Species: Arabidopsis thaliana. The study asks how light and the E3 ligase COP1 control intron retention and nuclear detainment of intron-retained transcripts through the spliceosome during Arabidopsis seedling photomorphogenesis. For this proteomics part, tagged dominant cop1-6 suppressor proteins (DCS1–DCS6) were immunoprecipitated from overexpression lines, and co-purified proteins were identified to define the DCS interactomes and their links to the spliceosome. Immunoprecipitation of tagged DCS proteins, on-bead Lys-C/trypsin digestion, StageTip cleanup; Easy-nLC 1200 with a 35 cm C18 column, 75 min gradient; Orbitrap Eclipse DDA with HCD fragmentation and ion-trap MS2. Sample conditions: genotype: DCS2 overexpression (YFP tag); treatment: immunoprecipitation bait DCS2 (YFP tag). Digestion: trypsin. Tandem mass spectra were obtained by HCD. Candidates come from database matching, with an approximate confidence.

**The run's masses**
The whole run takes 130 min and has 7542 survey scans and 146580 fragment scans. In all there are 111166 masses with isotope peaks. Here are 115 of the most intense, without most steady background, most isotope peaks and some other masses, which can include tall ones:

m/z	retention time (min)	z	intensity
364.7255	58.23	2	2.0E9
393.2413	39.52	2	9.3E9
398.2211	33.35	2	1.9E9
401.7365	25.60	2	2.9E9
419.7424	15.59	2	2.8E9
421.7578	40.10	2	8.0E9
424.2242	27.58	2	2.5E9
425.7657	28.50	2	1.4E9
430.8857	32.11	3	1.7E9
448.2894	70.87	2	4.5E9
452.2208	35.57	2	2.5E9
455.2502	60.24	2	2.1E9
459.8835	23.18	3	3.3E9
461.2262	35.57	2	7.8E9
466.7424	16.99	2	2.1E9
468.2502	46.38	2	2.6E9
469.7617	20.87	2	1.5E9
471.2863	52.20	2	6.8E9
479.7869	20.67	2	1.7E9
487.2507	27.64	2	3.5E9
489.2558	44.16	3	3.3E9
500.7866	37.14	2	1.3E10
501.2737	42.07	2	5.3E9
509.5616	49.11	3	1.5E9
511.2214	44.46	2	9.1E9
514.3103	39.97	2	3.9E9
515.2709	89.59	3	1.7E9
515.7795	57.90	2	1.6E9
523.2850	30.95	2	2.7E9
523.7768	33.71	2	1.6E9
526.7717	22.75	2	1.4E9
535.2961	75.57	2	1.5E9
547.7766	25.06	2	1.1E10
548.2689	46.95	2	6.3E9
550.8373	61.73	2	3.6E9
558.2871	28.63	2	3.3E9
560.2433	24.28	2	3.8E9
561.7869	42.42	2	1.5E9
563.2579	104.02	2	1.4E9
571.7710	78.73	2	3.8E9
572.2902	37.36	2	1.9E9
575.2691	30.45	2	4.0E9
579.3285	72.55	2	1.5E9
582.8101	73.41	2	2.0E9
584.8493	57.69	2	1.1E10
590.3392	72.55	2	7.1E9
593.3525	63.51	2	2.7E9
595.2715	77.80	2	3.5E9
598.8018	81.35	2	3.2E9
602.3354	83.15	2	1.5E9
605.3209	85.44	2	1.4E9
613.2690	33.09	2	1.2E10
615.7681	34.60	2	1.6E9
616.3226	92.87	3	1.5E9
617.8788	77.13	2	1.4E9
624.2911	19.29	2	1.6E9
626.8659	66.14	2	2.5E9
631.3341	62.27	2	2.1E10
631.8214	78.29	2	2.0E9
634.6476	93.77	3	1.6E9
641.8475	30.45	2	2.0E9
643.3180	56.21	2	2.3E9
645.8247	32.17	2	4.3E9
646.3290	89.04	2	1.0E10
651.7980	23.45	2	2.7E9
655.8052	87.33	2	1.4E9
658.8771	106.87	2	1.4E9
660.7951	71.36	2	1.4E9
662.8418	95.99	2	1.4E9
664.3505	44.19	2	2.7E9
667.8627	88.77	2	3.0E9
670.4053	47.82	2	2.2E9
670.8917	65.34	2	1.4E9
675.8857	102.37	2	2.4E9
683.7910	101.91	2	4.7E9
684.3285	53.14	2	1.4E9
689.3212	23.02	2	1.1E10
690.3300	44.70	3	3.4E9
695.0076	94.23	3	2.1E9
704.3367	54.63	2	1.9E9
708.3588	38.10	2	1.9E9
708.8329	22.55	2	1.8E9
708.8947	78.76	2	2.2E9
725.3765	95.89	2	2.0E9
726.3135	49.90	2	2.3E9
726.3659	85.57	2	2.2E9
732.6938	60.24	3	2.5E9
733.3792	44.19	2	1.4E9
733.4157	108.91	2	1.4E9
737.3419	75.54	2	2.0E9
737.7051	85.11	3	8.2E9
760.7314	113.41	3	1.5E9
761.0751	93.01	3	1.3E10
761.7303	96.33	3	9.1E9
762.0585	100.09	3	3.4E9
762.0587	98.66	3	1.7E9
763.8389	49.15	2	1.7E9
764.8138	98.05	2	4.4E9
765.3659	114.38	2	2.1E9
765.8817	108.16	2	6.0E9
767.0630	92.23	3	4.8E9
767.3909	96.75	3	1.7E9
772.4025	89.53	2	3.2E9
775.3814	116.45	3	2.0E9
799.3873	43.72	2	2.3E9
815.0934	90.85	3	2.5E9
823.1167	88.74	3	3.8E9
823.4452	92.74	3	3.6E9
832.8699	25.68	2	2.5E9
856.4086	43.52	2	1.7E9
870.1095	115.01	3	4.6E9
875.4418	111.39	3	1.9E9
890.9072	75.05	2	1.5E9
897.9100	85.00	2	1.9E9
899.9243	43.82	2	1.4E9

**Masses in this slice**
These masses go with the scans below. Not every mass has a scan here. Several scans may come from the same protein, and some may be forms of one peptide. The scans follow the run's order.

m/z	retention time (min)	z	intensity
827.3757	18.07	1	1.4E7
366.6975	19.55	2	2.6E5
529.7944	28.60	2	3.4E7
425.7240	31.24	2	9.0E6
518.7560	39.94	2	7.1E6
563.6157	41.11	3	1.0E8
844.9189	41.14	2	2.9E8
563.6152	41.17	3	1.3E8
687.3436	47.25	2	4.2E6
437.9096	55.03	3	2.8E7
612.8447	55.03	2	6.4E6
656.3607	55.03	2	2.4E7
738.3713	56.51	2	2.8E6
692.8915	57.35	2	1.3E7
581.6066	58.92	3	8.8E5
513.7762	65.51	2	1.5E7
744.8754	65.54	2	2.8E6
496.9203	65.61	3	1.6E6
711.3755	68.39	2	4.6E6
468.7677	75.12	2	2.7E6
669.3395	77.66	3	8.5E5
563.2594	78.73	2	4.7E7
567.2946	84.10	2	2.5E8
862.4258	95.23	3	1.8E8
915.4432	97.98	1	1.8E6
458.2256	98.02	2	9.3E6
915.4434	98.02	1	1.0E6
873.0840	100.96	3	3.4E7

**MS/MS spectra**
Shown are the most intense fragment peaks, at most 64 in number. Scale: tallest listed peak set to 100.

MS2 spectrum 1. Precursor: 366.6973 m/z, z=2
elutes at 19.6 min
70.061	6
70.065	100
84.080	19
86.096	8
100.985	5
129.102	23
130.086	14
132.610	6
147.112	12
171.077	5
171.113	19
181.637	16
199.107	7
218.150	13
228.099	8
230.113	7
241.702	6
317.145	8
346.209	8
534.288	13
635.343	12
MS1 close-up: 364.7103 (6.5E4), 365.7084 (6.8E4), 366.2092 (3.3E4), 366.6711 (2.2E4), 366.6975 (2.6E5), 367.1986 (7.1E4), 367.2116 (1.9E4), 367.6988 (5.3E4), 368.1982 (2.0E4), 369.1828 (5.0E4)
Annotated peaks:
147.112,y1 +K
218.150,y2 +A
346.209,y4 +GA
534.288,y6 +ST
635.343,y7 +T
199.107,b2 +PT
129.102,y1-H2O
130.086,y1-NH3
171.113,a2
230.113,int. TGA
317.145,int. STGA
70.065,imm. P
84.080,imm. K-NH3
Proposed peptide: PTSTGAAK
Certainty: 99%

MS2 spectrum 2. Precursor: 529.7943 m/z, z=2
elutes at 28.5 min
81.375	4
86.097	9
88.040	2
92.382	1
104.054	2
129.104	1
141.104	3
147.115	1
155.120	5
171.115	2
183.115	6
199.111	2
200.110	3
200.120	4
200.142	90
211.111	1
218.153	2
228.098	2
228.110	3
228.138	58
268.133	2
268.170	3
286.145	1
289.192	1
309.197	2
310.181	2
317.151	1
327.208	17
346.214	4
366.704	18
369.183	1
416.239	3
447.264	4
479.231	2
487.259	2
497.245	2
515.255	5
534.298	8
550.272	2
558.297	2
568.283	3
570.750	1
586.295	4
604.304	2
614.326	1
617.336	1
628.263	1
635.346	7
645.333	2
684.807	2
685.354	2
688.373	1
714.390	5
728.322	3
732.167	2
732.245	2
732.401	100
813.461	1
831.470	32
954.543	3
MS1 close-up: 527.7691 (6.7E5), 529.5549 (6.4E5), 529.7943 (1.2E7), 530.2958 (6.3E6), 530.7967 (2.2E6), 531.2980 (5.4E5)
Compared with scan 1, the neutral mass is about 326.19 Da heavier. Recurring here: scan 1's y1, y2, y4, y6 and y7.
Annotated peaks:
147.115,y1 +K
218.153,y2 +A
289.192,y3 +A
346.214,y4 +G
447.264,y5 +T
534.298,y6 +S
635.346,y7 +T
732.401,y8 +P
366.704,y8++
831.470,y9 +V
416.239,y9++
228.138,b2 +NI
327.208,b3 +V
129.104,y1-H2O
617.336,y7-H2O
714.390,y8-H2O
813.461,y9-H2O
211.111,b2-NH3
309.197,b3-H2O
310.181,b3-NH3
200.142,a2
171.115,int. PT-CO
199.111,int. PT
268.133,int. PTS-H2O
286.145,int. PTS
317.151,int. STGA
515.255,int. PTSTGA
86.097,imm. L/I
Proposed peptide: NIVPTSTGAAK
Certainty: 99%

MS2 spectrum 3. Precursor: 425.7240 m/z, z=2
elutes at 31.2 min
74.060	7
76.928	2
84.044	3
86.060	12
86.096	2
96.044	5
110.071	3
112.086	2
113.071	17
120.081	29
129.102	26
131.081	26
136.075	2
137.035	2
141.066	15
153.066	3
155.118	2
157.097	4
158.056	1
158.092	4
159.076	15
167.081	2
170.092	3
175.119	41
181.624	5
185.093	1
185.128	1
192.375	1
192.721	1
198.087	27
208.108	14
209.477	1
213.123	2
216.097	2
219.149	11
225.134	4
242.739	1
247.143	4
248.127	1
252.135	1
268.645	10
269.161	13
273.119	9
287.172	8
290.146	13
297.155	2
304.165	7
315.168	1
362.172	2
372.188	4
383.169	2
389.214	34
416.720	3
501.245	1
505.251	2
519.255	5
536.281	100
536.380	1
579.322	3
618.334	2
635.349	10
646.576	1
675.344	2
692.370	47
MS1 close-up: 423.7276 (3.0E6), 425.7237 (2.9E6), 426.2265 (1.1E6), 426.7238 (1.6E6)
Annotated peaks:
175.119,y1 +R
290.146,y2 +D
389.214,y3 +V
536.281,y4 +F
268.645,y4++
635.349,y5 +V
692.370,y6 +G
159.076,b2 +GT
216.097,b3 +G
315.168,b4 +V
158.092,y1-NH3
273.119,y2-NH3
372.188,y3-NH3
519.255,y4-NH3
675.344,y6-NH3
141.066,b2-H2O
198.087,b3-H2O
297.155,b4-H2O
131.081,a2
287.172,a4
416.720,parent-H2O++
129.102,int. GV-CO
157.097,int. GV
219.149,int. VF-CO
247.143,int. VF
304.165,int. GVF
362.172,int. FVD
74.060,imm. T
112.086,imm. R-NH3
120.081,imm. F
Proposed peptide: GTGVFVDR
Certainty: 99%

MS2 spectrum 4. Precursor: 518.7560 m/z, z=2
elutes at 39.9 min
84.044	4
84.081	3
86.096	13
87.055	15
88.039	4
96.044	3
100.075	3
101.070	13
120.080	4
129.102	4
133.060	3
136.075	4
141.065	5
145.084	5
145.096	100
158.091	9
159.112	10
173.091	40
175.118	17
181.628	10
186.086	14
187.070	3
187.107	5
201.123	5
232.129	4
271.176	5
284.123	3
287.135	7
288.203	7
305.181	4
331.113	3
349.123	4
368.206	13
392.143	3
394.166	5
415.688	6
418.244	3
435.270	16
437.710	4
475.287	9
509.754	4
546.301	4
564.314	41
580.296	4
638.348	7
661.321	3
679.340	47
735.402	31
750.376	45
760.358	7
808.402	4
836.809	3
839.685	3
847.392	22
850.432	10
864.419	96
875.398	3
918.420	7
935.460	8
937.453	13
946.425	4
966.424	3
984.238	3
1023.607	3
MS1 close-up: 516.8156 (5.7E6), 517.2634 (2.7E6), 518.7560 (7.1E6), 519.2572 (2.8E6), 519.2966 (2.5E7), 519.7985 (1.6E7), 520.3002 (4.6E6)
Annotated peaks:
175.118,y1 +R
288.203,y2 +I
435.270,y3 +F
564.314,y4 +E
679.340,y5 +D
750.376,y6 +A
864.419,y7 +N
935.460,y8 +A
173.091,b2 +TA
287.135,b3 +N
158.091,y1-NH3
271.176,y2-NH3
418.244,y3-NH3
546.301,y4-H2O
847.392,y7-NH3
145.096,a2
509.754,parent-H2O++
186.086,int. AN
187.070,int. AD
392.143,int. DEF
84.044,imm. E-H2O
86.096,imm. L/I
87.055,imm. N
88.039,imm. D
120.080,imm. F
Proposed peptide: TANADEFIR
Certainty: 99%

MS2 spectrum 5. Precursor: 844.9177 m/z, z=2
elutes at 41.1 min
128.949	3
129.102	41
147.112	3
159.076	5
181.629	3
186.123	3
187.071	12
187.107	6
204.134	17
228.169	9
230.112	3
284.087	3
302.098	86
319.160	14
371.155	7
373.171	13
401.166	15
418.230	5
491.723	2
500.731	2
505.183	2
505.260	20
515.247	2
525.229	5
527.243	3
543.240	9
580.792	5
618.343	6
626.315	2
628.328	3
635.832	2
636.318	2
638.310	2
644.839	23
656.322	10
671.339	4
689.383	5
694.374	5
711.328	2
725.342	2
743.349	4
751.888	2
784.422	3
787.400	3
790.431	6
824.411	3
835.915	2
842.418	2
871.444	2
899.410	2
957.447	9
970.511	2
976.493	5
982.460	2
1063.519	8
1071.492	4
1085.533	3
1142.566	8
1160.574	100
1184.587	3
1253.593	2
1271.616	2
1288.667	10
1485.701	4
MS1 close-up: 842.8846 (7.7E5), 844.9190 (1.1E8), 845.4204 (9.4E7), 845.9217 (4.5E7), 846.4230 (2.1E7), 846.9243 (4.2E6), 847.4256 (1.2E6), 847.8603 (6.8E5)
Annotated peaks:
147.112,y1 +K
204.134,y2 +G
319.160,y3 +D
418.230,y4 +V
505.260,y5 +S
618.343,y6 +I
689.383,y7 +A
790.431,y8 +T
976.493,y10 +GE
1063.519,y11 +S
1160.574,y12 +P
580.792,y12++
1288.667,y13 +K
644.839,y13++
694.374,y14++ +V
751.888,y15++ +D
787.400,y16++ +A
187.071,b2 +DA
302.098,b3 +D
401.166,b4 +V
626.315,b6 +KP
899.410,b9 +SGE
500.731,b10++ +T
1071.492,b11 +A
1184.587,b12 +I
1271.616,b13 +S
1485.701,b15 +VD
743.349,b15++
129.102,y1-H2O
186.123,y2-H2O
187.107,y2-NH3
1142.566,y12-H2O
635.832,y13-H2O++
284.087,b3-H2O
491.723,b10-H2O++
527.243,b11-H2O++
1253.593,b13-H2O
159.076,a2
373.171,a4
835.915,parent-H2O++
228.169,int. VK
371.155,int. PSGE
543.240,int. PSGETA
Proposed peptide: DADVKPSGETAISVDGK
Certainty: 99%

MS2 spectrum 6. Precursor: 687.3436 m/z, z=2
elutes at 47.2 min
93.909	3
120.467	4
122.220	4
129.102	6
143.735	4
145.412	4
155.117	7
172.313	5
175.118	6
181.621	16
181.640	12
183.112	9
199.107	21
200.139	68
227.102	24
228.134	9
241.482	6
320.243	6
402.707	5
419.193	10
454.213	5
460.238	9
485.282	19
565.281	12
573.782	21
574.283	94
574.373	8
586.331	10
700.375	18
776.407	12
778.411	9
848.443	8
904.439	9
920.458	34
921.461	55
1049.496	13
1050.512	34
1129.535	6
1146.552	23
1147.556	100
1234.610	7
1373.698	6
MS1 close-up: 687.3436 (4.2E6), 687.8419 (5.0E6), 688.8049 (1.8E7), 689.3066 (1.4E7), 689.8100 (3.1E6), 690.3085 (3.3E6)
Annotated peaks:
175.118,y1 +R
485.282,y5
586.331,y6 +T
700.375,y7 +N
920.458,y9 +GY
1049.496,y10 +E
1146.552,y11 +P
573.782,y11++
228.134,b2 +NL
1129.535,y11-NH3
200.139,a2
Proposed peptide: NLPEGYNTGVGPR
Certainty: 99%

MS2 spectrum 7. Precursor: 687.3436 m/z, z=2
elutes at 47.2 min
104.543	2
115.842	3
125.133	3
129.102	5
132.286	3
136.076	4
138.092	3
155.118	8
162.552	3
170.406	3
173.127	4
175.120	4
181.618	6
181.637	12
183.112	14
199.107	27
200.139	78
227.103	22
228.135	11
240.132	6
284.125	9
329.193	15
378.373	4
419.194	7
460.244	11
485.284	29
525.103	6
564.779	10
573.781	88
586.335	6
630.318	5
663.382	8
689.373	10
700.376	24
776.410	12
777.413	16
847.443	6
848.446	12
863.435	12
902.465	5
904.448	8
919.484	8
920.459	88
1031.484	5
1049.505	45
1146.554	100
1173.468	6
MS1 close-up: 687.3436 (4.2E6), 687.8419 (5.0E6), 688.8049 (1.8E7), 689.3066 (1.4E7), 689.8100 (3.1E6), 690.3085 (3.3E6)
Same precursor as scan 6 and at about the same time. Recurring here: scan 6's y1, y5, y6, y7, y9, y10, y11 and y11++.
Annotated peaks:
175.120,y1 +R
329.193,y3 +GP
485.284,y5 +GV
586.335,y6 +T
700.376,y7 +N
863.435,y8 +Y
920.459,y9 +G
1049.505,y10 +E
1146.554,y11 +P
573.781,y11++
630.318,y12++ +L
228.135,b2 +NL
1031.484,y10-H2O
564.779,y11-H2O++
200.139,a2
199.107,int. PE-CO
227.103,int. PE
284.125,int. PEG
136.076,imm. Y
Proposed peptide: NLPEGYNTGVGPR
Certainty: 99%

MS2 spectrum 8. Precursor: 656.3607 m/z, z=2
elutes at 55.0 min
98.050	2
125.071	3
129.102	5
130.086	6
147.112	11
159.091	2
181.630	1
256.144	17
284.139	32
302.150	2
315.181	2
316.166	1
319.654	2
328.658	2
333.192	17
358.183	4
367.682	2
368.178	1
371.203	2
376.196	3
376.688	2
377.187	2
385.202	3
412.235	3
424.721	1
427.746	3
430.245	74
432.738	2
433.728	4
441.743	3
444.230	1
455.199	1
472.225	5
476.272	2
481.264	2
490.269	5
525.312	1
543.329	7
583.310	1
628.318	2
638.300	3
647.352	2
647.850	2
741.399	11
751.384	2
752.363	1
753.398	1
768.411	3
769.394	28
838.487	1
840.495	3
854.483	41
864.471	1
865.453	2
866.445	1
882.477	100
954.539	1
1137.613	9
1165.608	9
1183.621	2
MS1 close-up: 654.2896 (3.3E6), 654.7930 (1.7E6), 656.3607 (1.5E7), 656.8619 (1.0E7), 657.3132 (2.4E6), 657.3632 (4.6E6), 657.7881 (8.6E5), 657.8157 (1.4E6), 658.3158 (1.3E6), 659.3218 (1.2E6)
Annotated peaks:
147.112,y1 +K
333.192,y2 +W
430.245,y3 +P
543.329,y4 +L
840.495,y7 +PSL
954.539,y8 +N
358.183,b3 +SNR
472.225,b4 +N
328.658,b6++ +PS
769.394,b7 +L
385.202,b7++
882.477,b8 +L
441.743,b8++
490.269,b9++ +P
1165.608,b10 +W
583.310,b10++
129.102,y1-H2O
130.086,y1-NH3
315.181,y2-H2O
316.166,y2-NH3
412.235,y7-NH3++
455.199,b4-NH3
638.300,b6-H2O
319.654,b6-H2O++
751.384,b7-H2O
752.363,b7-NH3
376.196,b7-H2O++
376.688,b7-NH3++
864.471,b8-H2O
865.453,b8-NH3
432.738,b8-H2O++
481.264,b9-H2O++
444.230,a4
741.399,a7
854.483,a8
1137.613,a10
647.352,parent-H2O++
647.850,parent-NH3++
256.144,int. PW-CO
284.139,int. PW
159.091,imm. W
Proposed peptide: SNRNPSLLPWK
Certainty: 99%

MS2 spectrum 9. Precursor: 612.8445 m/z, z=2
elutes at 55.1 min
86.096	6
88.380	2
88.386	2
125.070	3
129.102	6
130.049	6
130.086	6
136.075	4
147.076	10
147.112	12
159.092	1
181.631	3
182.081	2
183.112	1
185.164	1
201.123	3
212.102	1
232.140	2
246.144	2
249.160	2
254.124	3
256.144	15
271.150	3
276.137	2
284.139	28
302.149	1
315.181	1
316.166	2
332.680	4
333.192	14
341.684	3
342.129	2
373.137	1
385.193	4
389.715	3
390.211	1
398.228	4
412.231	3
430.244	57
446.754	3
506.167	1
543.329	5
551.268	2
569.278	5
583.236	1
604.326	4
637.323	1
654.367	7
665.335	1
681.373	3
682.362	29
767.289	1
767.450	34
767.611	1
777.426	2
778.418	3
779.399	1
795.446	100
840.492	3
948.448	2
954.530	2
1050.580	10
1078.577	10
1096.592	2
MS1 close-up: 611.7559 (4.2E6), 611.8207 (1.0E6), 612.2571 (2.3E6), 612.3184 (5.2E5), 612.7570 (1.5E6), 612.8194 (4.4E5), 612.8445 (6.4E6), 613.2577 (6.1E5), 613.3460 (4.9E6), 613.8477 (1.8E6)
Compared with scan 8, the neutral mass is about 87.03 Da lighter. The two peak together, so the shorter may have broken off the longer in the ion source. The peaks in common include scan 8's y1, y2, y3, y4, y7 and y8. Moved by the same mass, divided by the ion's charge: scan 8's b3 to 271.150 (b2 here), b4 to 385.193 (b3 here), b7 to 682.362 (b6 here), b7++ to 341.684 (b6++ here), b8 to 795.446 (b7 here).
Annotated peaks:
147.112,y1 +K
333.192,y2 +W
430.244,y3 +P
543.329,y4 +L
840.492,y7 +PSL
954.530,y8 +N
271.150,b2 +NR
385.193,b3 +N
569.278,b5 +PS
682.362,b6 +L
341.684,b6++
795.446,b7 +L
398.228,b7++
446.754,b8++ +P
1078.577,b9 +W
129.102,y1-H2O
130.086,y1-NH3
315.181,y2-H2O
316.166,y2-NH3
412.231,y3-H2O
254.124,b2-NH3
551.268,b5-H2O
276.137,b5-H2O++
665.335,b6-NH3
332.680,b6-H2O++
777.426,b7-H2O
778.418,b7-NH3
389.715,b7-NH3++
654.367,a6
767.450,a7
1050.580,a9
604.326,parent-NH3++
183.112,int. SL-H2O
201.123,int. SL
212.102,int. NP
256.144,int. PW-CO
284.139,int. PW
86.096,imm. L/I
159.092,imm. W
Proposed peptide: NRNPSLLPWK
Certainty: 99%

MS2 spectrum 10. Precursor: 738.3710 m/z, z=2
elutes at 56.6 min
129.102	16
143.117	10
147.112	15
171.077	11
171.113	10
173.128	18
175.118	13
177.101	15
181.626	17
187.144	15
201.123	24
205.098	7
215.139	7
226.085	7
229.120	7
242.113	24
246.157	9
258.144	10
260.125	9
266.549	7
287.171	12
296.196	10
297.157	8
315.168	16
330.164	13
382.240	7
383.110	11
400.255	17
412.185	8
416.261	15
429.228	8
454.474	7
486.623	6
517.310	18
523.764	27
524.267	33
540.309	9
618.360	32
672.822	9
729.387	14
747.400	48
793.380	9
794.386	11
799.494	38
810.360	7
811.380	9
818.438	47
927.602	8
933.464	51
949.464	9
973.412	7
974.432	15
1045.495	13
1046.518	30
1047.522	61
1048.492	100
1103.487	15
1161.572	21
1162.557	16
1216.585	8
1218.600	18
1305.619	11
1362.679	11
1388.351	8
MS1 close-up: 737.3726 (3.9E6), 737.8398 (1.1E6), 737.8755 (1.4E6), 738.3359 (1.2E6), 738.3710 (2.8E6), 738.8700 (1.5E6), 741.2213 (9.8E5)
Annotated peaks:
175.118,y1 +R
246.157,y2 +A
416.261,y4 +GL
517.310,y5 +T
618.360,y6 +T
747.400,y7 +E
818.438,y8 +A
933.464,y9 +D
1048.492,y10 +D
1161.572,y11 +L
1218.600,y12 +G
1305.619,y13 +S
171.113,b2 +LG
258.144,b3 +S
315.168,b4 +G
729.387,y7-H2O
672.822,y14-H2O++
297.157,b4-H2O
143.117,a2
287.171,a4
201.123,int. LD-CO
229.120,int. LD
242.113,int. TTG-H2O
260.125,int. TTG
Proposed peptide: LGSGLDDAETTGLAR
Certainty: 99%

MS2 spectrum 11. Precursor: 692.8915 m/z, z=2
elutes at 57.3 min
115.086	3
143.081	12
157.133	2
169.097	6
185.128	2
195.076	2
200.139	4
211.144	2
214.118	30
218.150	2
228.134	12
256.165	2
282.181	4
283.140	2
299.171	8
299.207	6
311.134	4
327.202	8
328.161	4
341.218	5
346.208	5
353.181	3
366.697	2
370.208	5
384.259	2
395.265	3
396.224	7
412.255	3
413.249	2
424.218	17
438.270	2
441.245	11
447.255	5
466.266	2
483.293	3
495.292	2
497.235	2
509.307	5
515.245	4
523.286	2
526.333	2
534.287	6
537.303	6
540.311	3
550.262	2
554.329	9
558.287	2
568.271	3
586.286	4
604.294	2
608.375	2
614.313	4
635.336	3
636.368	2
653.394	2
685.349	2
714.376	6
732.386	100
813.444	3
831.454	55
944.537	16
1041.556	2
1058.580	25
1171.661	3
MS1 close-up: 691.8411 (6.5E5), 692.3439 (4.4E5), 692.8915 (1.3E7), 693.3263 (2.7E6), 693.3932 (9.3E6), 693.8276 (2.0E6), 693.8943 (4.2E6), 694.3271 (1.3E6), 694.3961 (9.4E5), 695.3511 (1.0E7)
Against scan 2, the neutral mass is about 326.19 Da heavier. Recurring here: that scan's y2, y4, y5, y6, y7, y8, y8++ and y9. Shifted by that mass: scan 2's b2 to 554.329 (b6 here), b3 to 653.394 (b7 here).
Annotated peaks:
218.150,y2 +AK
346.208,y4 +GA
447.255,y5 +T
534.287,y6 +S
635.336,y7 +T
732.386,y8 +P
366.697,y8++
831.454,y9 +V
944.537,y10 +I
1058.580,y11 +N
1171.661,y12 +L
143.081,b2 +AA
214.118,b3 +A
327.202,b4 +L
441.245,b5 +N
554.329,b6 +I
653.394,b7 +V
200.139,y2-H2O
714.376,y8-H2O
813.444,y9-H2O
1041.556,y11-NH3
424.218,b5-NH3
537.303,b6-NH3
636.368,b7-NH3
115.086,a2
299.207,a4
413.249,a5
526.333,a6
157.133,int. AL-CO
185.128,int. AL
228.134,int. LN
256.165,int. AAL
299.171,int. ALN
341.218,int. LNI
370.208,int. AALN
412.255,int. ALNI
515.245,int. PTSTGA
Proposed peptide: AAALNIVPTSTGAAK
Certainty: 99%

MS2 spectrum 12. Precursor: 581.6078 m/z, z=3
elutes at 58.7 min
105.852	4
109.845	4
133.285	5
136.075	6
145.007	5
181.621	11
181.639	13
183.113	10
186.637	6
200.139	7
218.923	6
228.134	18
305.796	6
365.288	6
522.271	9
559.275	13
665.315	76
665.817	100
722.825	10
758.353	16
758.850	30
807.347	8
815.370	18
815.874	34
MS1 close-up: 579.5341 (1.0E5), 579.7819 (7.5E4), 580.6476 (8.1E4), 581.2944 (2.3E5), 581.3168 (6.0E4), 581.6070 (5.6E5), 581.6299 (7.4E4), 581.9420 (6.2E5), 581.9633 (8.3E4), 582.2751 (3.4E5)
Annotated peaks:
522.271,y4
559.275,y8++
665.315,y10++ +PD
722.825,y11++ +D
758.353,y12++ +A
815.370,y13++ +N
228.134,b2 +LN
200.139,a2
136.075,imm. Y
665.817,y10++ 13C
815.874,y13++ 13C
Proposed peptide: LNADPDREFYSYPR
Certainty: 90%

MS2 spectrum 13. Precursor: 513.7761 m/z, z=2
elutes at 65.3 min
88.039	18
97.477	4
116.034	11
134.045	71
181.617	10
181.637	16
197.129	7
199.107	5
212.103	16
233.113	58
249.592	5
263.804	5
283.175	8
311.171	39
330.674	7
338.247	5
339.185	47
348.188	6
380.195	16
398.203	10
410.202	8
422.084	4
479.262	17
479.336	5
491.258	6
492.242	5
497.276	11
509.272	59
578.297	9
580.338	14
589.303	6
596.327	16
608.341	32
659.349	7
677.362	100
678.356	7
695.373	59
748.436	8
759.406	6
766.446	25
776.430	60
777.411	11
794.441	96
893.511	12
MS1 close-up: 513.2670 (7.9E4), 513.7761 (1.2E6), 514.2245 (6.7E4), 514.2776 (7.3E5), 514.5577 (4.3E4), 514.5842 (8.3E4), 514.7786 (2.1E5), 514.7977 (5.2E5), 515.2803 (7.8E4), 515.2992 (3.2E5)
Annotated peaks:
134.045,y1 +D
233.113,y2 +V
197.129,b2 +VP
509.272,b5 +TPN
608.341,b6 +V
695.373,b7 +S
794.441,b8 +V
893.511,b9 +V
116.034,y1-H2O
491.258,b5-H2O
492.242,b5-NH3
677.362,b7-H2O
776.430,b8-H2O
777.411,b8-NH3
766.446,a8
199.107,int. PT
212.103,int. PN
311.171,int. PNV
398.203,int. PNVS
410.202,int. PTPN
497.276,int. PNVSV
88.039,imm. D
Proposed peptide: VPTPNVSVVD
Certainty: 98%

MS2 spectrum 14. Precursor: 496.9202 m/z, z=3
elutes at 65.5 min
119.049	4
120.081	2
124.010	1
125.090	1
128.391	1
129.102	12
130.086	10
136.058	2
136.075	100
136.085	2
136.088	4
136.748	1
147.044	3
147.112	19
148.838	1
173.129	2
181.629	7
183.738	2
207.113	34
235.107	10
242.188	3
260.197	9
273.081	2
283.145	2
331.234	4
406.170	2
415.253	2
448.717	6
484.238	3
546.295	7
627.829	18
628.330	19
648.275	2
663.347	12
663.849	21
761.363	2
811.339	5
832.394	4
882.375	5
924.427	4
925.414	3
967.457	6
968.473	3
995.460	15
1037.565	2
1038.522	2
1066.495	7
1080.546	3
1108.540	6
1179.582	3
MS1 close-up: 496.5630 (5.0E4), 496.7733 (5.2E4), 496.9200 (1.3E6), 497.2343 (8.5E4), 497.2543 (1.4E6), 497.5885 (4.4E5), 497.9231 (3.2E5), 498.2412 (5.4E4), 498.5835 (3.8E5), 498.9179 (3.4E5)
Annotated peaks:
147.112,y1 +K
260.197,y2 +L
331.234,y3 +A
415.253,y7++
546.295,y9++ +FD
627.829,y10++ +Y
663.347,y11++ +A
235.107,b2 +YA
129.102,y1-H2O
130.086,y1-NH3
242.188,y2-H2O
207.113,a2
120.081,imm. F
136.075,imm. Y
628.330,y10++ 13C
Proposed peptide: YAYFDRDNIALK
Certainty: 99%

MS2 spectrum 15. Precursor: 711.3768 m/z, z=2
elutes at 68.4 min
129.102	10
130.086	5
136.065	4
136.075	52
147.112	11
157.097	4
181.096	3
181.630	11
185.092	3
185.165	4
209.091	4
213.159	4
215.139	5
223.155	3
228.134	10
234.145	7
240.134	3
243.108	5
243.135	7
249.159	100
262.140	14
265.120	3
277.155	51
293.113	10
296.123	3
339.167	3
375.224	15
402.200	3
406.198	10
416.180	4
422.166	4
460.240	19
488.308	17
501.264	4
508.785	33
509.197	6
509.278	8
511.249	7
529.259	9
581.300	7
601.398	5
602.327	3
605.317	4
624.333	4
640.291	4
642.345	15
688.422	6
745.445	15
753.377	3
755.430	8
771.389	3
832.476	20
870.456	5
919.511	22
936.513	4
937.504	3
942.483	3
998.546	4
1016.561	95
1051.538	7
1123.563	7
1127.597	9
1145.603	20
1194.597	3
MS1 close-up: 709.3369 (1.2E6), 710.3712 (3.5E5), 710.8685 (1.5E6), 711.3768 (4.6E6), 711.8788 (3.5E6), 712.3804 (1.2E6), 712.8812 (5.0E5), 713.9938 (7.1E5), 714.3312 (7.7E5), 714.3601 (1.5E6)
Annotated peaks:
147.112,y1 +K
262.140,y2 +D
375.224,y3 +I
488.308,y4 +I
601.398,y5 +I
688.422,y6 +S
745.445,y7 +G
832.476,y8 +S
919.511,y9 +S
1016.561,y10 +P
508.785,y10++
1145.603,y11 +E
277.155,b2 +LY
406.198,b3 +E
129.102,y1-H2O
130.086,y1-NH3
998.546,y10-H2O
1127.597,y11-H2O
249.159,a2
157.097,int. PS-CO
185.092,int. PS
265.120,int. YE-CO
293.113,int. YE
416.180,int. PSSGS
529.259,int. PSSGSI
136.075,imm. Y
Proposed peptide: LYEPSSGSIIIDK
Certainty: 99%

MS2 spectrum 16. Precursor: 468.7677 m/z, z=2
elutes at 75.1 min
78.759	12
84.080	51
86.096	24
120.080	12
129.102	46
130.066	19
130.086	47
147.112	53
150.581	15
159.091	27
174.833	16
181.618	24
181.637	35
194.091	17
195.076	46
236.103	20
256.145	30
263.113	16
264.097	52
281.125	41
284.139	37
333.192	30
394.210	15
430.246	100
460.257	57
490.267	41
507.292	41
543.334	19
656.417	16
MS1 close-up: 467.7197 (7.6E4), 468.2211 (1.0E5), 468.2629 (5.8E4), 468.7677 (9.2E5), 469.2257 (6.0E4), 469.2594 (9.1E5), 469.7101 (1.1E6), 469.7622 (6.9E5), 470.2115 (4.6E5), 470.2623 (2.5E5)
Relative to scan 9, this peptide measures about 288.15 Da lighter. The peaks in common include scan 9's y1, y2, y3 and y4. Moved by the same mass: that scan's b5 to 281.125 (b3 here), b6 to 394.210 (b4 here), b7 to 507.292 (b5 here).
Annotated peaks:
147.112,y1 +K
333.192,y2 +W
430.246,y3 +P
543.334,y4 +L
656.417,y5 +L
281.125,b3 +NPS(-h2o)
394.210,b4 +L
507.292,b5 +L
129.102,y1-H2O
130.086,y1-NH3
194.091,b2-H2O
195.076,b2-NH3
263.113,b3-H2O
264.097,b3-NH3
490.267,b5-NH3
460.257,parent-NH3++
256.145,int. PW-CO
284.139,int. PW
84.080,imm. K-NH3
86.096,imm. L/I
159.091,imm. W
Proposed peptide: NPS(-h2o)LLPWK
Certainty: 80%

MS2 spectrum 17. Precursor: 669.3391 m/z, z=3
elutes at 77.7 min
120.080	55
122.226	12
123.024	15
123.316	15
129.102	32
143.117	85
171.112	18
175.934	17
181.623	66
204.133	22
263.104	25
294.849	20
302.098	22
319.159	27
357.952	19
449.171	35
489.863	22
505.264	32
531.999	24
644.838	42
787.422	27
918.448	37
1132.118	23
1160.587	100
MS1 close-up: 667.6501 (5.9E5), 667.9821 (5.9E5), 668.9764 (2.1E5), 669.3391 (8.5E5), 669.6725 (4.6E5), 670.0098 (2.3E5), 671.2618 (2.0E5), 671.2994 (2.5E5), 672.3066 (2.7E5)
Against scan 5, the neutral mass is about 317.17 Da heavier. The peaks in common include scan 5's y2, y3, y5, y12 and y13++.
Annotated peaks:
204.133,y2 +GK
319.159,y3 +D
505.264,y5 +SV
1160.587,y12
644.838,y13++ +K
918.448,y18++
171.112,b2 +GI
129.102,y1-H2O
143.117,a2
263.104,int. FD
302.098,int. DAD
120.080,imm. F
Proposed peptide: GIFDADVKPSGETAISVDGK
Certainty: 90%

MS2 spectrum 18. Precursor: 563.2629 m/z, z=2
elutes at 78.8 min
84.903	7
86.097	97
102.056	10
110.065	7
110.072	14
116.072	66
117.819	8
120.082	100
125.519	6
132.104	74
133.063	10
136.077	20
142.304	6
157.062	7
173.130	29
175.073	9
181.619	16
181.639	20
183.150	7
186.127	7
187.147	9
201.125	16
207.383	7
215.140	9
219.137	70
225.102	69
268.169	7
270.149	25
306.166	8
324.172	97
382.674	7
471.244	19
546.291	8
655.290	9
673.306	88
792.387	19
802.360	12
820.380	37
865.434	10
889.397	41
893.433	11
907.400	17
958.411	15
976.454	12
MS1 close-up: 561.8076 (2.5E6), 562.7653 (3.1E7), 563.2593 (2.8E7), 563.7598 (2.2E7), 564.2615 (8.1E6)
Annotated peaks:
132.104,y1 +L
219.137,y2 +S
306.166,y3 +S
655.290,y6 +SDF
802.360,y7 +F
225.102,b2 +SH
324.172,b3 +V
471.244,b4 +F
673.306,b6 +SD
820.380,b7 +F
907.400,b8 +S
201.125,y2-H2O
889.397,b8-H2O
157.062,int. SS-H2O
175.073,int. SS
86.097,imm. L/I
110.072,imm. H
120.082,imm. F
Proposed peptide: SHVFSDFSSL
Certainty: 99%

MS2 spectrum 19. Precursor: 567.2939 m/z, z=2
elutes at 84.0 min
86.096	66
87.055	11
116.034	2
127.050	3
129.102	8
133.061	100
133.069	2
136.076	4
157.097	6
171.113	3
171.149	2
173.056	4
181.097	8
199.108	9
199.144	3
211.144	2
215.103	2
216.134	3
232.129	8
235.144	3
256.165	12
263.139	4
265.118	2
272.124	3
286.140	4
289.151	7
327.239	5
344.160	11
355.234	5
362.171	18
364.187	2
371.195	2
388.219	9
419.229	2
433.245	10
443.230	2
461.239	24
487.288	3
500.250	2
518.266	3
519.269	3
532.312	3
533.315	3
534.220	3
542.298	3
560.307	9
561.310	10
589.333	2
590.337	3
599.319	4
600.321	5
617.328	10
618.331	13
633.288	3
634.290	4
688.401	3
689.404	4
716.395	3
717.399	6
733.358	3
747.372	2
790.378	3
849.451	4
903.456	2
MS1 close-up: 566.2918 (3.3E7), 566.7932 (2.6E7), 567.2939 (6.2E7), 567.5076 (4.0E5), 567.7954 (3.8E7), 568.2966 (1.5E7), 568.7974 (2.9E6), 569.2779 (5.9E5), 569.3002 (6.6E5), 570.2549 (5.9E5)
Annotated peaks:
133.061,y1 +N
232.129,y2 +V
289.151,y3 +G
388.219,y4 +V
487.288,y5 +V
173.056,b2 +GD
286.140,b3 +I
116.034,y1-NH3
215.103,y2-NH3
272.124,y3-NH3
371.195,y4-NH3
129.102,int. VG-CO
157.097,int. VG
171.113,int. PT-CO
171.149,int. VV-CO
181.097,int. PT-H2O
199.108,int. PT
199.144,int. VV
211.144,int. IP
235.144,int. YV-CO
256.165,int. VVG
263.139,int. YV
265.118,int. TY
344.160,int. PTY-H2O
355.234,int. VVGV
362.171,int. PTY
364.187,int. TYV
419.229,int. YVVG
461.239,int. PTYV
560.307,int. PTYVV
617.328,int. PTYVVG
86.096,imm. L/I
87.055,imm. N
136.076,imm. Y
Proposed peptide: GDIPTYVVGVN
Certainty: 99%

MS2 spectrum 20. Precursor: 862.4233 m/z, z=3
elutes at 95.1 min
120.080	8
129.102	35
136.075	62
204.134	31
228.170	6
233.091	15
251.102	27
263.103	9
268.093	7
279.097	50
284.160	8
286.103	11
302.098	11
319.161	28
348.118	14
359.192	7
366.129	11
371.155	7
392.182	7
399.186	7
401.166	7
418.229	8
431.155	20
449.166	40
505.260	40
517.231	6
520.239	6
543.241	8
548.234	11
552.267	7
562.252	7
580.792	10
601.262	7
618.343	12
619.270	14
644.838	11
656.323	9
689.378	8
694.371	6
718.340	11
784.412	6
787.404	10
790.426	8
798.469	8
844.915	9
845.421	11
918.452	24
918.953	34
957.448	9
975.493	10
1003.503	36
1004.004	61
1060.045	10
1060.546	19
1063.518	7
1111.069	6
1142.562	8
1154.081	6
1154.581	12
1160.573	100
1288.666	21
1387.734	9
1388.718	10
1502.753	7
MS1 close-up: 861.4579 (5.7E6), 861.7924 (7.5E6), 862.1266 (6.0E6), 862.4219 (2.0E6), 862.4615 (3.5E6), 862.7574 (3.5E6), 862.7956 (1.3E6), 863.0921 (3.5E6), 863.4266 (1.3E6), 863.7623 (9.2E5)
Relative to scan 17, the neutral mass is about 579.25 Da heavier. The peaks in common include scan 17's y2, y3, y5, y12, y13++ and y18++.
Annotated peaks:
204.134,y2 +GK
319.161,y3 +D
418.229,y4 +V
505.260,y5 +S
618.343,y6 +I
689.378,y7 +A
790.426,y8 +T
1063.518,y11 +SGE
1160.573,y12 +P
580.792,y12++
1288.666,y13 +K
644.838,y13++
1387.734,y14 +V
694.371,y14++
1502.753,y15 +D
787.404,y16++ +A
844.915,y17++ +D
918.452,y18++ +F
1003.503,y20++ +GI
1060.045,y21++ +L
1154.081,y23++ +ST
279.097,b2 +YD
366.129,b3 +S
129.102,y1-H2O
1142.562,y12-H2O
348.118,b3-H2O
449.166,b4-H2O
562.252,b5-H2O
619.270,b6-H2O
251.102,a2
228.170,int. VK
263.103,int. FD
302.098,int. DAD
359.192,int. STLG
371.155,int. PSGE
401.166,int. DADV
543.241,int. PSGETA
120.080,imm. F
136.075,imm. Y
845.421,y17++ 13C
918.953,y18++ 13C
1004.004,y20++ 13C
1060.546,y21++ 13C
1154.581,y23++ 13C
Proposed peptide: YDSTLGIFDADVKPSGETAISVDGK
Certainty: 99%

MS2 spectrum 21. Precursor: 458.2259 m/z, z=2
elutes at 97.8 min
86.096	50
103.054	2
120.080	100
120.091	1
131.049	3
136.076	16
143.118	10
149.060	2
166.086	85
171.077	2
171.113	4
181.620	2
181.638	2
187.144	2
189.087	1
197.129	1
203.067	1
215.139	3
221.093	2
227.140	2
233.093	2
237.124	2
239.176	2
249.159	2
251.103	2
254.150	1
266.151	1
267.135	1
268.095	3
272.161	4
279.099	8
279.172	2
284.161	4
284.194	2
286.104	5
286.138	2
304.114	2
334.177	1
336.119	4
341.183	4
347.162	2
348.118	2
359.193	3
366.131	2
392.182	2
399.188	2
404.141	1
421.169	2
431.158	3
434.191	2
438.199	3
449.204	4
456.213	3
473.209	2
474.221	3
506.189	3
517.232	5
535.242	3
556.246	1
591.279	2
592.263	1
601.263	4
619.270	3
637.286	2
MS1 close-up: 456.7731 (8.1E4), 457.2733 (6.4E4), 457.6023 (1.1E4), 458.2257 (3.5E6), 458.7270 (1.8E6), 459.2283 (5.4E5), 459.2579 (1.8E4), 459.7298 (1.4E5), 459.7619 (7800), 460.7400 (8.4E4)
Annotated peaks:
166.086,y1 +F
279.172,y2 +I
279.099,b2 +YD
366.131,b3 +S
637.286,b6 +TLG
348.118,b3-H2O
619.270,b6-H2O
251.103,a2
143.118,int. LG-CO
171.077,int. ST-H2O
171.113,int. LG
187.144,int. TL-CO
189.087,int. ST
197.129,int. TL-H2O
203.067,int. DS
215.139,int. TL
254.150,int. TLG-H2O
272.161,int. TLG
286.104,int. DST-H2O
304.114,int. DST
359.193,int. STLG
86.096,imm. L/I
120.080,imm. F
136.076,imm. Y
Proposed peptide: YDSTLGIF
Certainty: 85%

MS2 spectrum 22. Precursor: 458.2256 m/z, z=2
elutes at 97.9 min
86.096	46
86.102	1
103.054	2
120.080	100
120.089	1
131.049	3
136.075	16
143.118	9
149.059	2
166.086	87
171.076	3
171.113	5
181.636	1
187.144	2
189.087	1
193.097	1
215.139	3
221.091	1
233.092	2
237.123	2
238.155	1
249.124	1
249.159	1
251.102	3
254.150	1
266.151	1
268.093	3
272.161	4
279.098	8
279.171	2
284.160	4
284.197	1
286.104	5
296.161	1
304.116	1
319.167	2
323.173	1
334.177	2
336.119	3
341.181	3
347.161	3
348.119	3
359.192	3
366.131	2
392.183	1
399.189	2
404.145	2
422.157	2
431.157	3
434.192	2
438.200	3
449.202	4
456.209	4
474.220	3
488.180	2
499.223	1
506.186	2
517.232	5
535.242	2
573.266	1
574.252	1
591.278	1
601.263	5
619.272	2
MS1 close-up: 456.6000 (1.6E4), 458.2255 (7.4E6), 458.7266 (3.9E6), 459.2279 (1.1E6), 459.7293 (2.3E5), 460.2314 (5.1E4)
Same precursor as scan 21 and at about the same time. The peaks in common include scan 21's b2, b3, y1 and y2.
Annotated peaks:
166.086,y1 +F
279.171,y2 +I
279.098,b2 +YD
366.131,b3 +S
348.119,b3-H2O
619.272,b6-H2O
251.102,a2
143.118,int. LG-CO
171.076,int. ST-H2O
171.113,int. LG
187.144,int. TL-CO
189.087,int. ST
215.139,int. TL
254.150,int. TLG-H2O
272.161,int. TLG
284.197,int. LGI
286.104,int. DST-H2O
304.116,int. DST
359.192,int. STLG
86.096,imm. L/I
120.080,imm. F
136.075,imm. Y
Proposed peptide: YDSTLGIF
Certainty: 80%

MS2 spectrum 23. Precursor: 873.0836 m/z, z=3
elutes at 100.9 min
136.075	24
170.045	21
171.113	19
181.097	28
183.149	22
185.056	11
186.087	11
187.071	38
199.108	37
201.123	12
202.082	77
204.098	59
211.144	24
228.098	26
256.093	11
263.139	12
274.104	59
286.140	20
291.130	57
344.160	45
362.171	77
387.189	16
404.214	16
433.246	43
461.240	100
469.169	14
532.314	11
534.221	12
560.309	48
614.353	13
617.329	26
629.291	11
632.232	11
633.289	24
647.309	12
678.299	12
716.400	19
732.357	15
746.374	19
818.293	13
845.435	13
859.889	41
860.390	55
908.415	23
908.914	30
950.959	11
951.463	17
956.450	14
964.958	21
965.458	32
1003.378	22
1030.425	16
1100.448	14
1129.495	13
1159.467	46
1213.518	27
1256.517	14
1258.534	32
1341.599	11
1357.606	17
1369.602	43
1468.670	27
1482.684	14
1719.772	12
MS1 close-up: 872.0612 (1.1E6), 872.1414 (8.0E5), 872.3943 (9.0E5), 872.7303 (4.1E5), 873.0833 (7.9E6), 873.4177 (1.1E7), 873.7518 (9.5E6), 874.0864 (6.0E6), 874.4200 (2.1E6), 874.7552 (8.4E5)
Annotated peaks:
204.098,y2 +NA
291.130,y3 +S
404.214,y4 +I
614.353,y6 +PI
286.140,b3 +GDI
647.309,b6 +PTY
746.374,b7 +V
845.435,b8 +V
186.087,y2-H2O
187.071,y2-NH3
274.104,y3-NH3
387.189,y4-NH3
629.291,b6-H2O
344.160,int. PTY-H2O
362.171,int. PTY
461.240,int. PTYV
469.169,int. SHDE
560.309,int. PTYVV
617.329,int. PTYVVG
136.075,imm. Y
Proposed peptide: GDIPTYVVGVNADAYSHDEPIISNA
Certainty: 90%

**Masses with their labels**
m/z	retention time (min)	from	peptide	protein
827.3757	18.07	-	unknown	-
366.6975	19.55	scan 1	PTSTGAAK	GAPA1 (or a close relative)
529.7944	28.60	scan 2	NIVPTSTGAAK	GAPA1 (or a close relative)
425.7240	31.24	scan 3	GTGVFVDR	GAPA1 (or a close relative)
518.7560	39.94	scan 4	TANADEFIR	ABCB29
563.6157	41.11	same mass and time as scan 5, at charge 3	DADVKPSGETAISVDGK	GAPA1
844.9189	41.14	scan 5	DADVKPSGETAISVDGK	GAPA1
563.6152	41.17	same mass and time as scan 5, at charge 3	DADVKPSGETAISVDGK	GAPA1
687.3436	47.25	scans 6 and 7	NLPEGYNTGVGPR	ABCB29
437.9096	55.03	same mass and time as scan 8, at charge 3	SNRNPSLLPWK	GAPA1
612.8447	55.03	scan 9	NRNPSLLPWK	GAPA1
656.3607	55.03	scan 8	SNRNPSLLPWK	GAPA1
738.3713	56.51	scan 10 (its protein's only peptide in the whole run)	LGSGLDDAETTGLAR	ILP1 (rests on one peptide)
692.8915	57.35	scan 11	AAALNIVPTSTGAAK	GAPA1 (or a close relative)
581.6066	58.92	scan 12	LNADPDREFYSYPR	At3g01660 (Q9SS89)
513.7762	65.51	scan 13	VPTPNVSVVD	GAPA1 (or a close relative)
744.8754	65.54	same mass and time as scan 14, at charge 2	YAYFDRDNIALK	FER4
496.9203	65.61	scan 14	YAYFDRDNIALK	FER4
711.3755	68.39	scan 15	LYEPSSGSIIIDK	ABCB29
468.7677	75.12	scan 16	NPS(-h2o)LLPWK (uncertain)	GAPA1, if the peptide is right
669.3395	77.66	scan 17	GIFDADVKPSGETAISVDGK	GAPA1
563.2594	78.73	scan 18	SHVFSDFSSL	VPS53
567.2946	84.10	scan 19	GDIPTYVVGVN	GAPA1 (or a close relative)
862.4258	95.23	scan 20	YDSTLGIFDADVKPSGETAISVDGK	GAPA1
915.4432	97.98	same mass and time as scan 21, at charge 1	YDSTLGIF	GAPA1 (or a close relative)
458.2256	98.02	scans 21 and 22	YDSTLGIF	GAPA1 (or a close relative)
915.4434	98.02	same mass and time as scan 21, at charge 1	YDSTLGIF	GAPA1 (or a close relative)
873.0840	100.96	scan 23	GDIPTYVVGVNADAYSHDEPIISNA	GAPA1

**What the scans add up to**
- Scans 1, 2, 3, 5, 8, 9, 11, 13, 17, 19, 20, 21 and 23: 13 peptides of Glyceraldehyde-3-phosphate dehydrogenase GAPA1, chloroplastic (GAPA1, P25856). These scans cover residues 108-132, 138-148, 158-165, 187-211, 261-275 and 295-304 of its 396 residues. 7 of the peptides could also come from a close relative. Scans 16 and 22 may belong here too.
- Scans 4, 6, 7 and 15: 3 peptides of ABC transporter B family member 29, chloroplastic (ABCB29, Q9LZB8). These scans cover residues 446-458 and 511-532 of its 634 residues.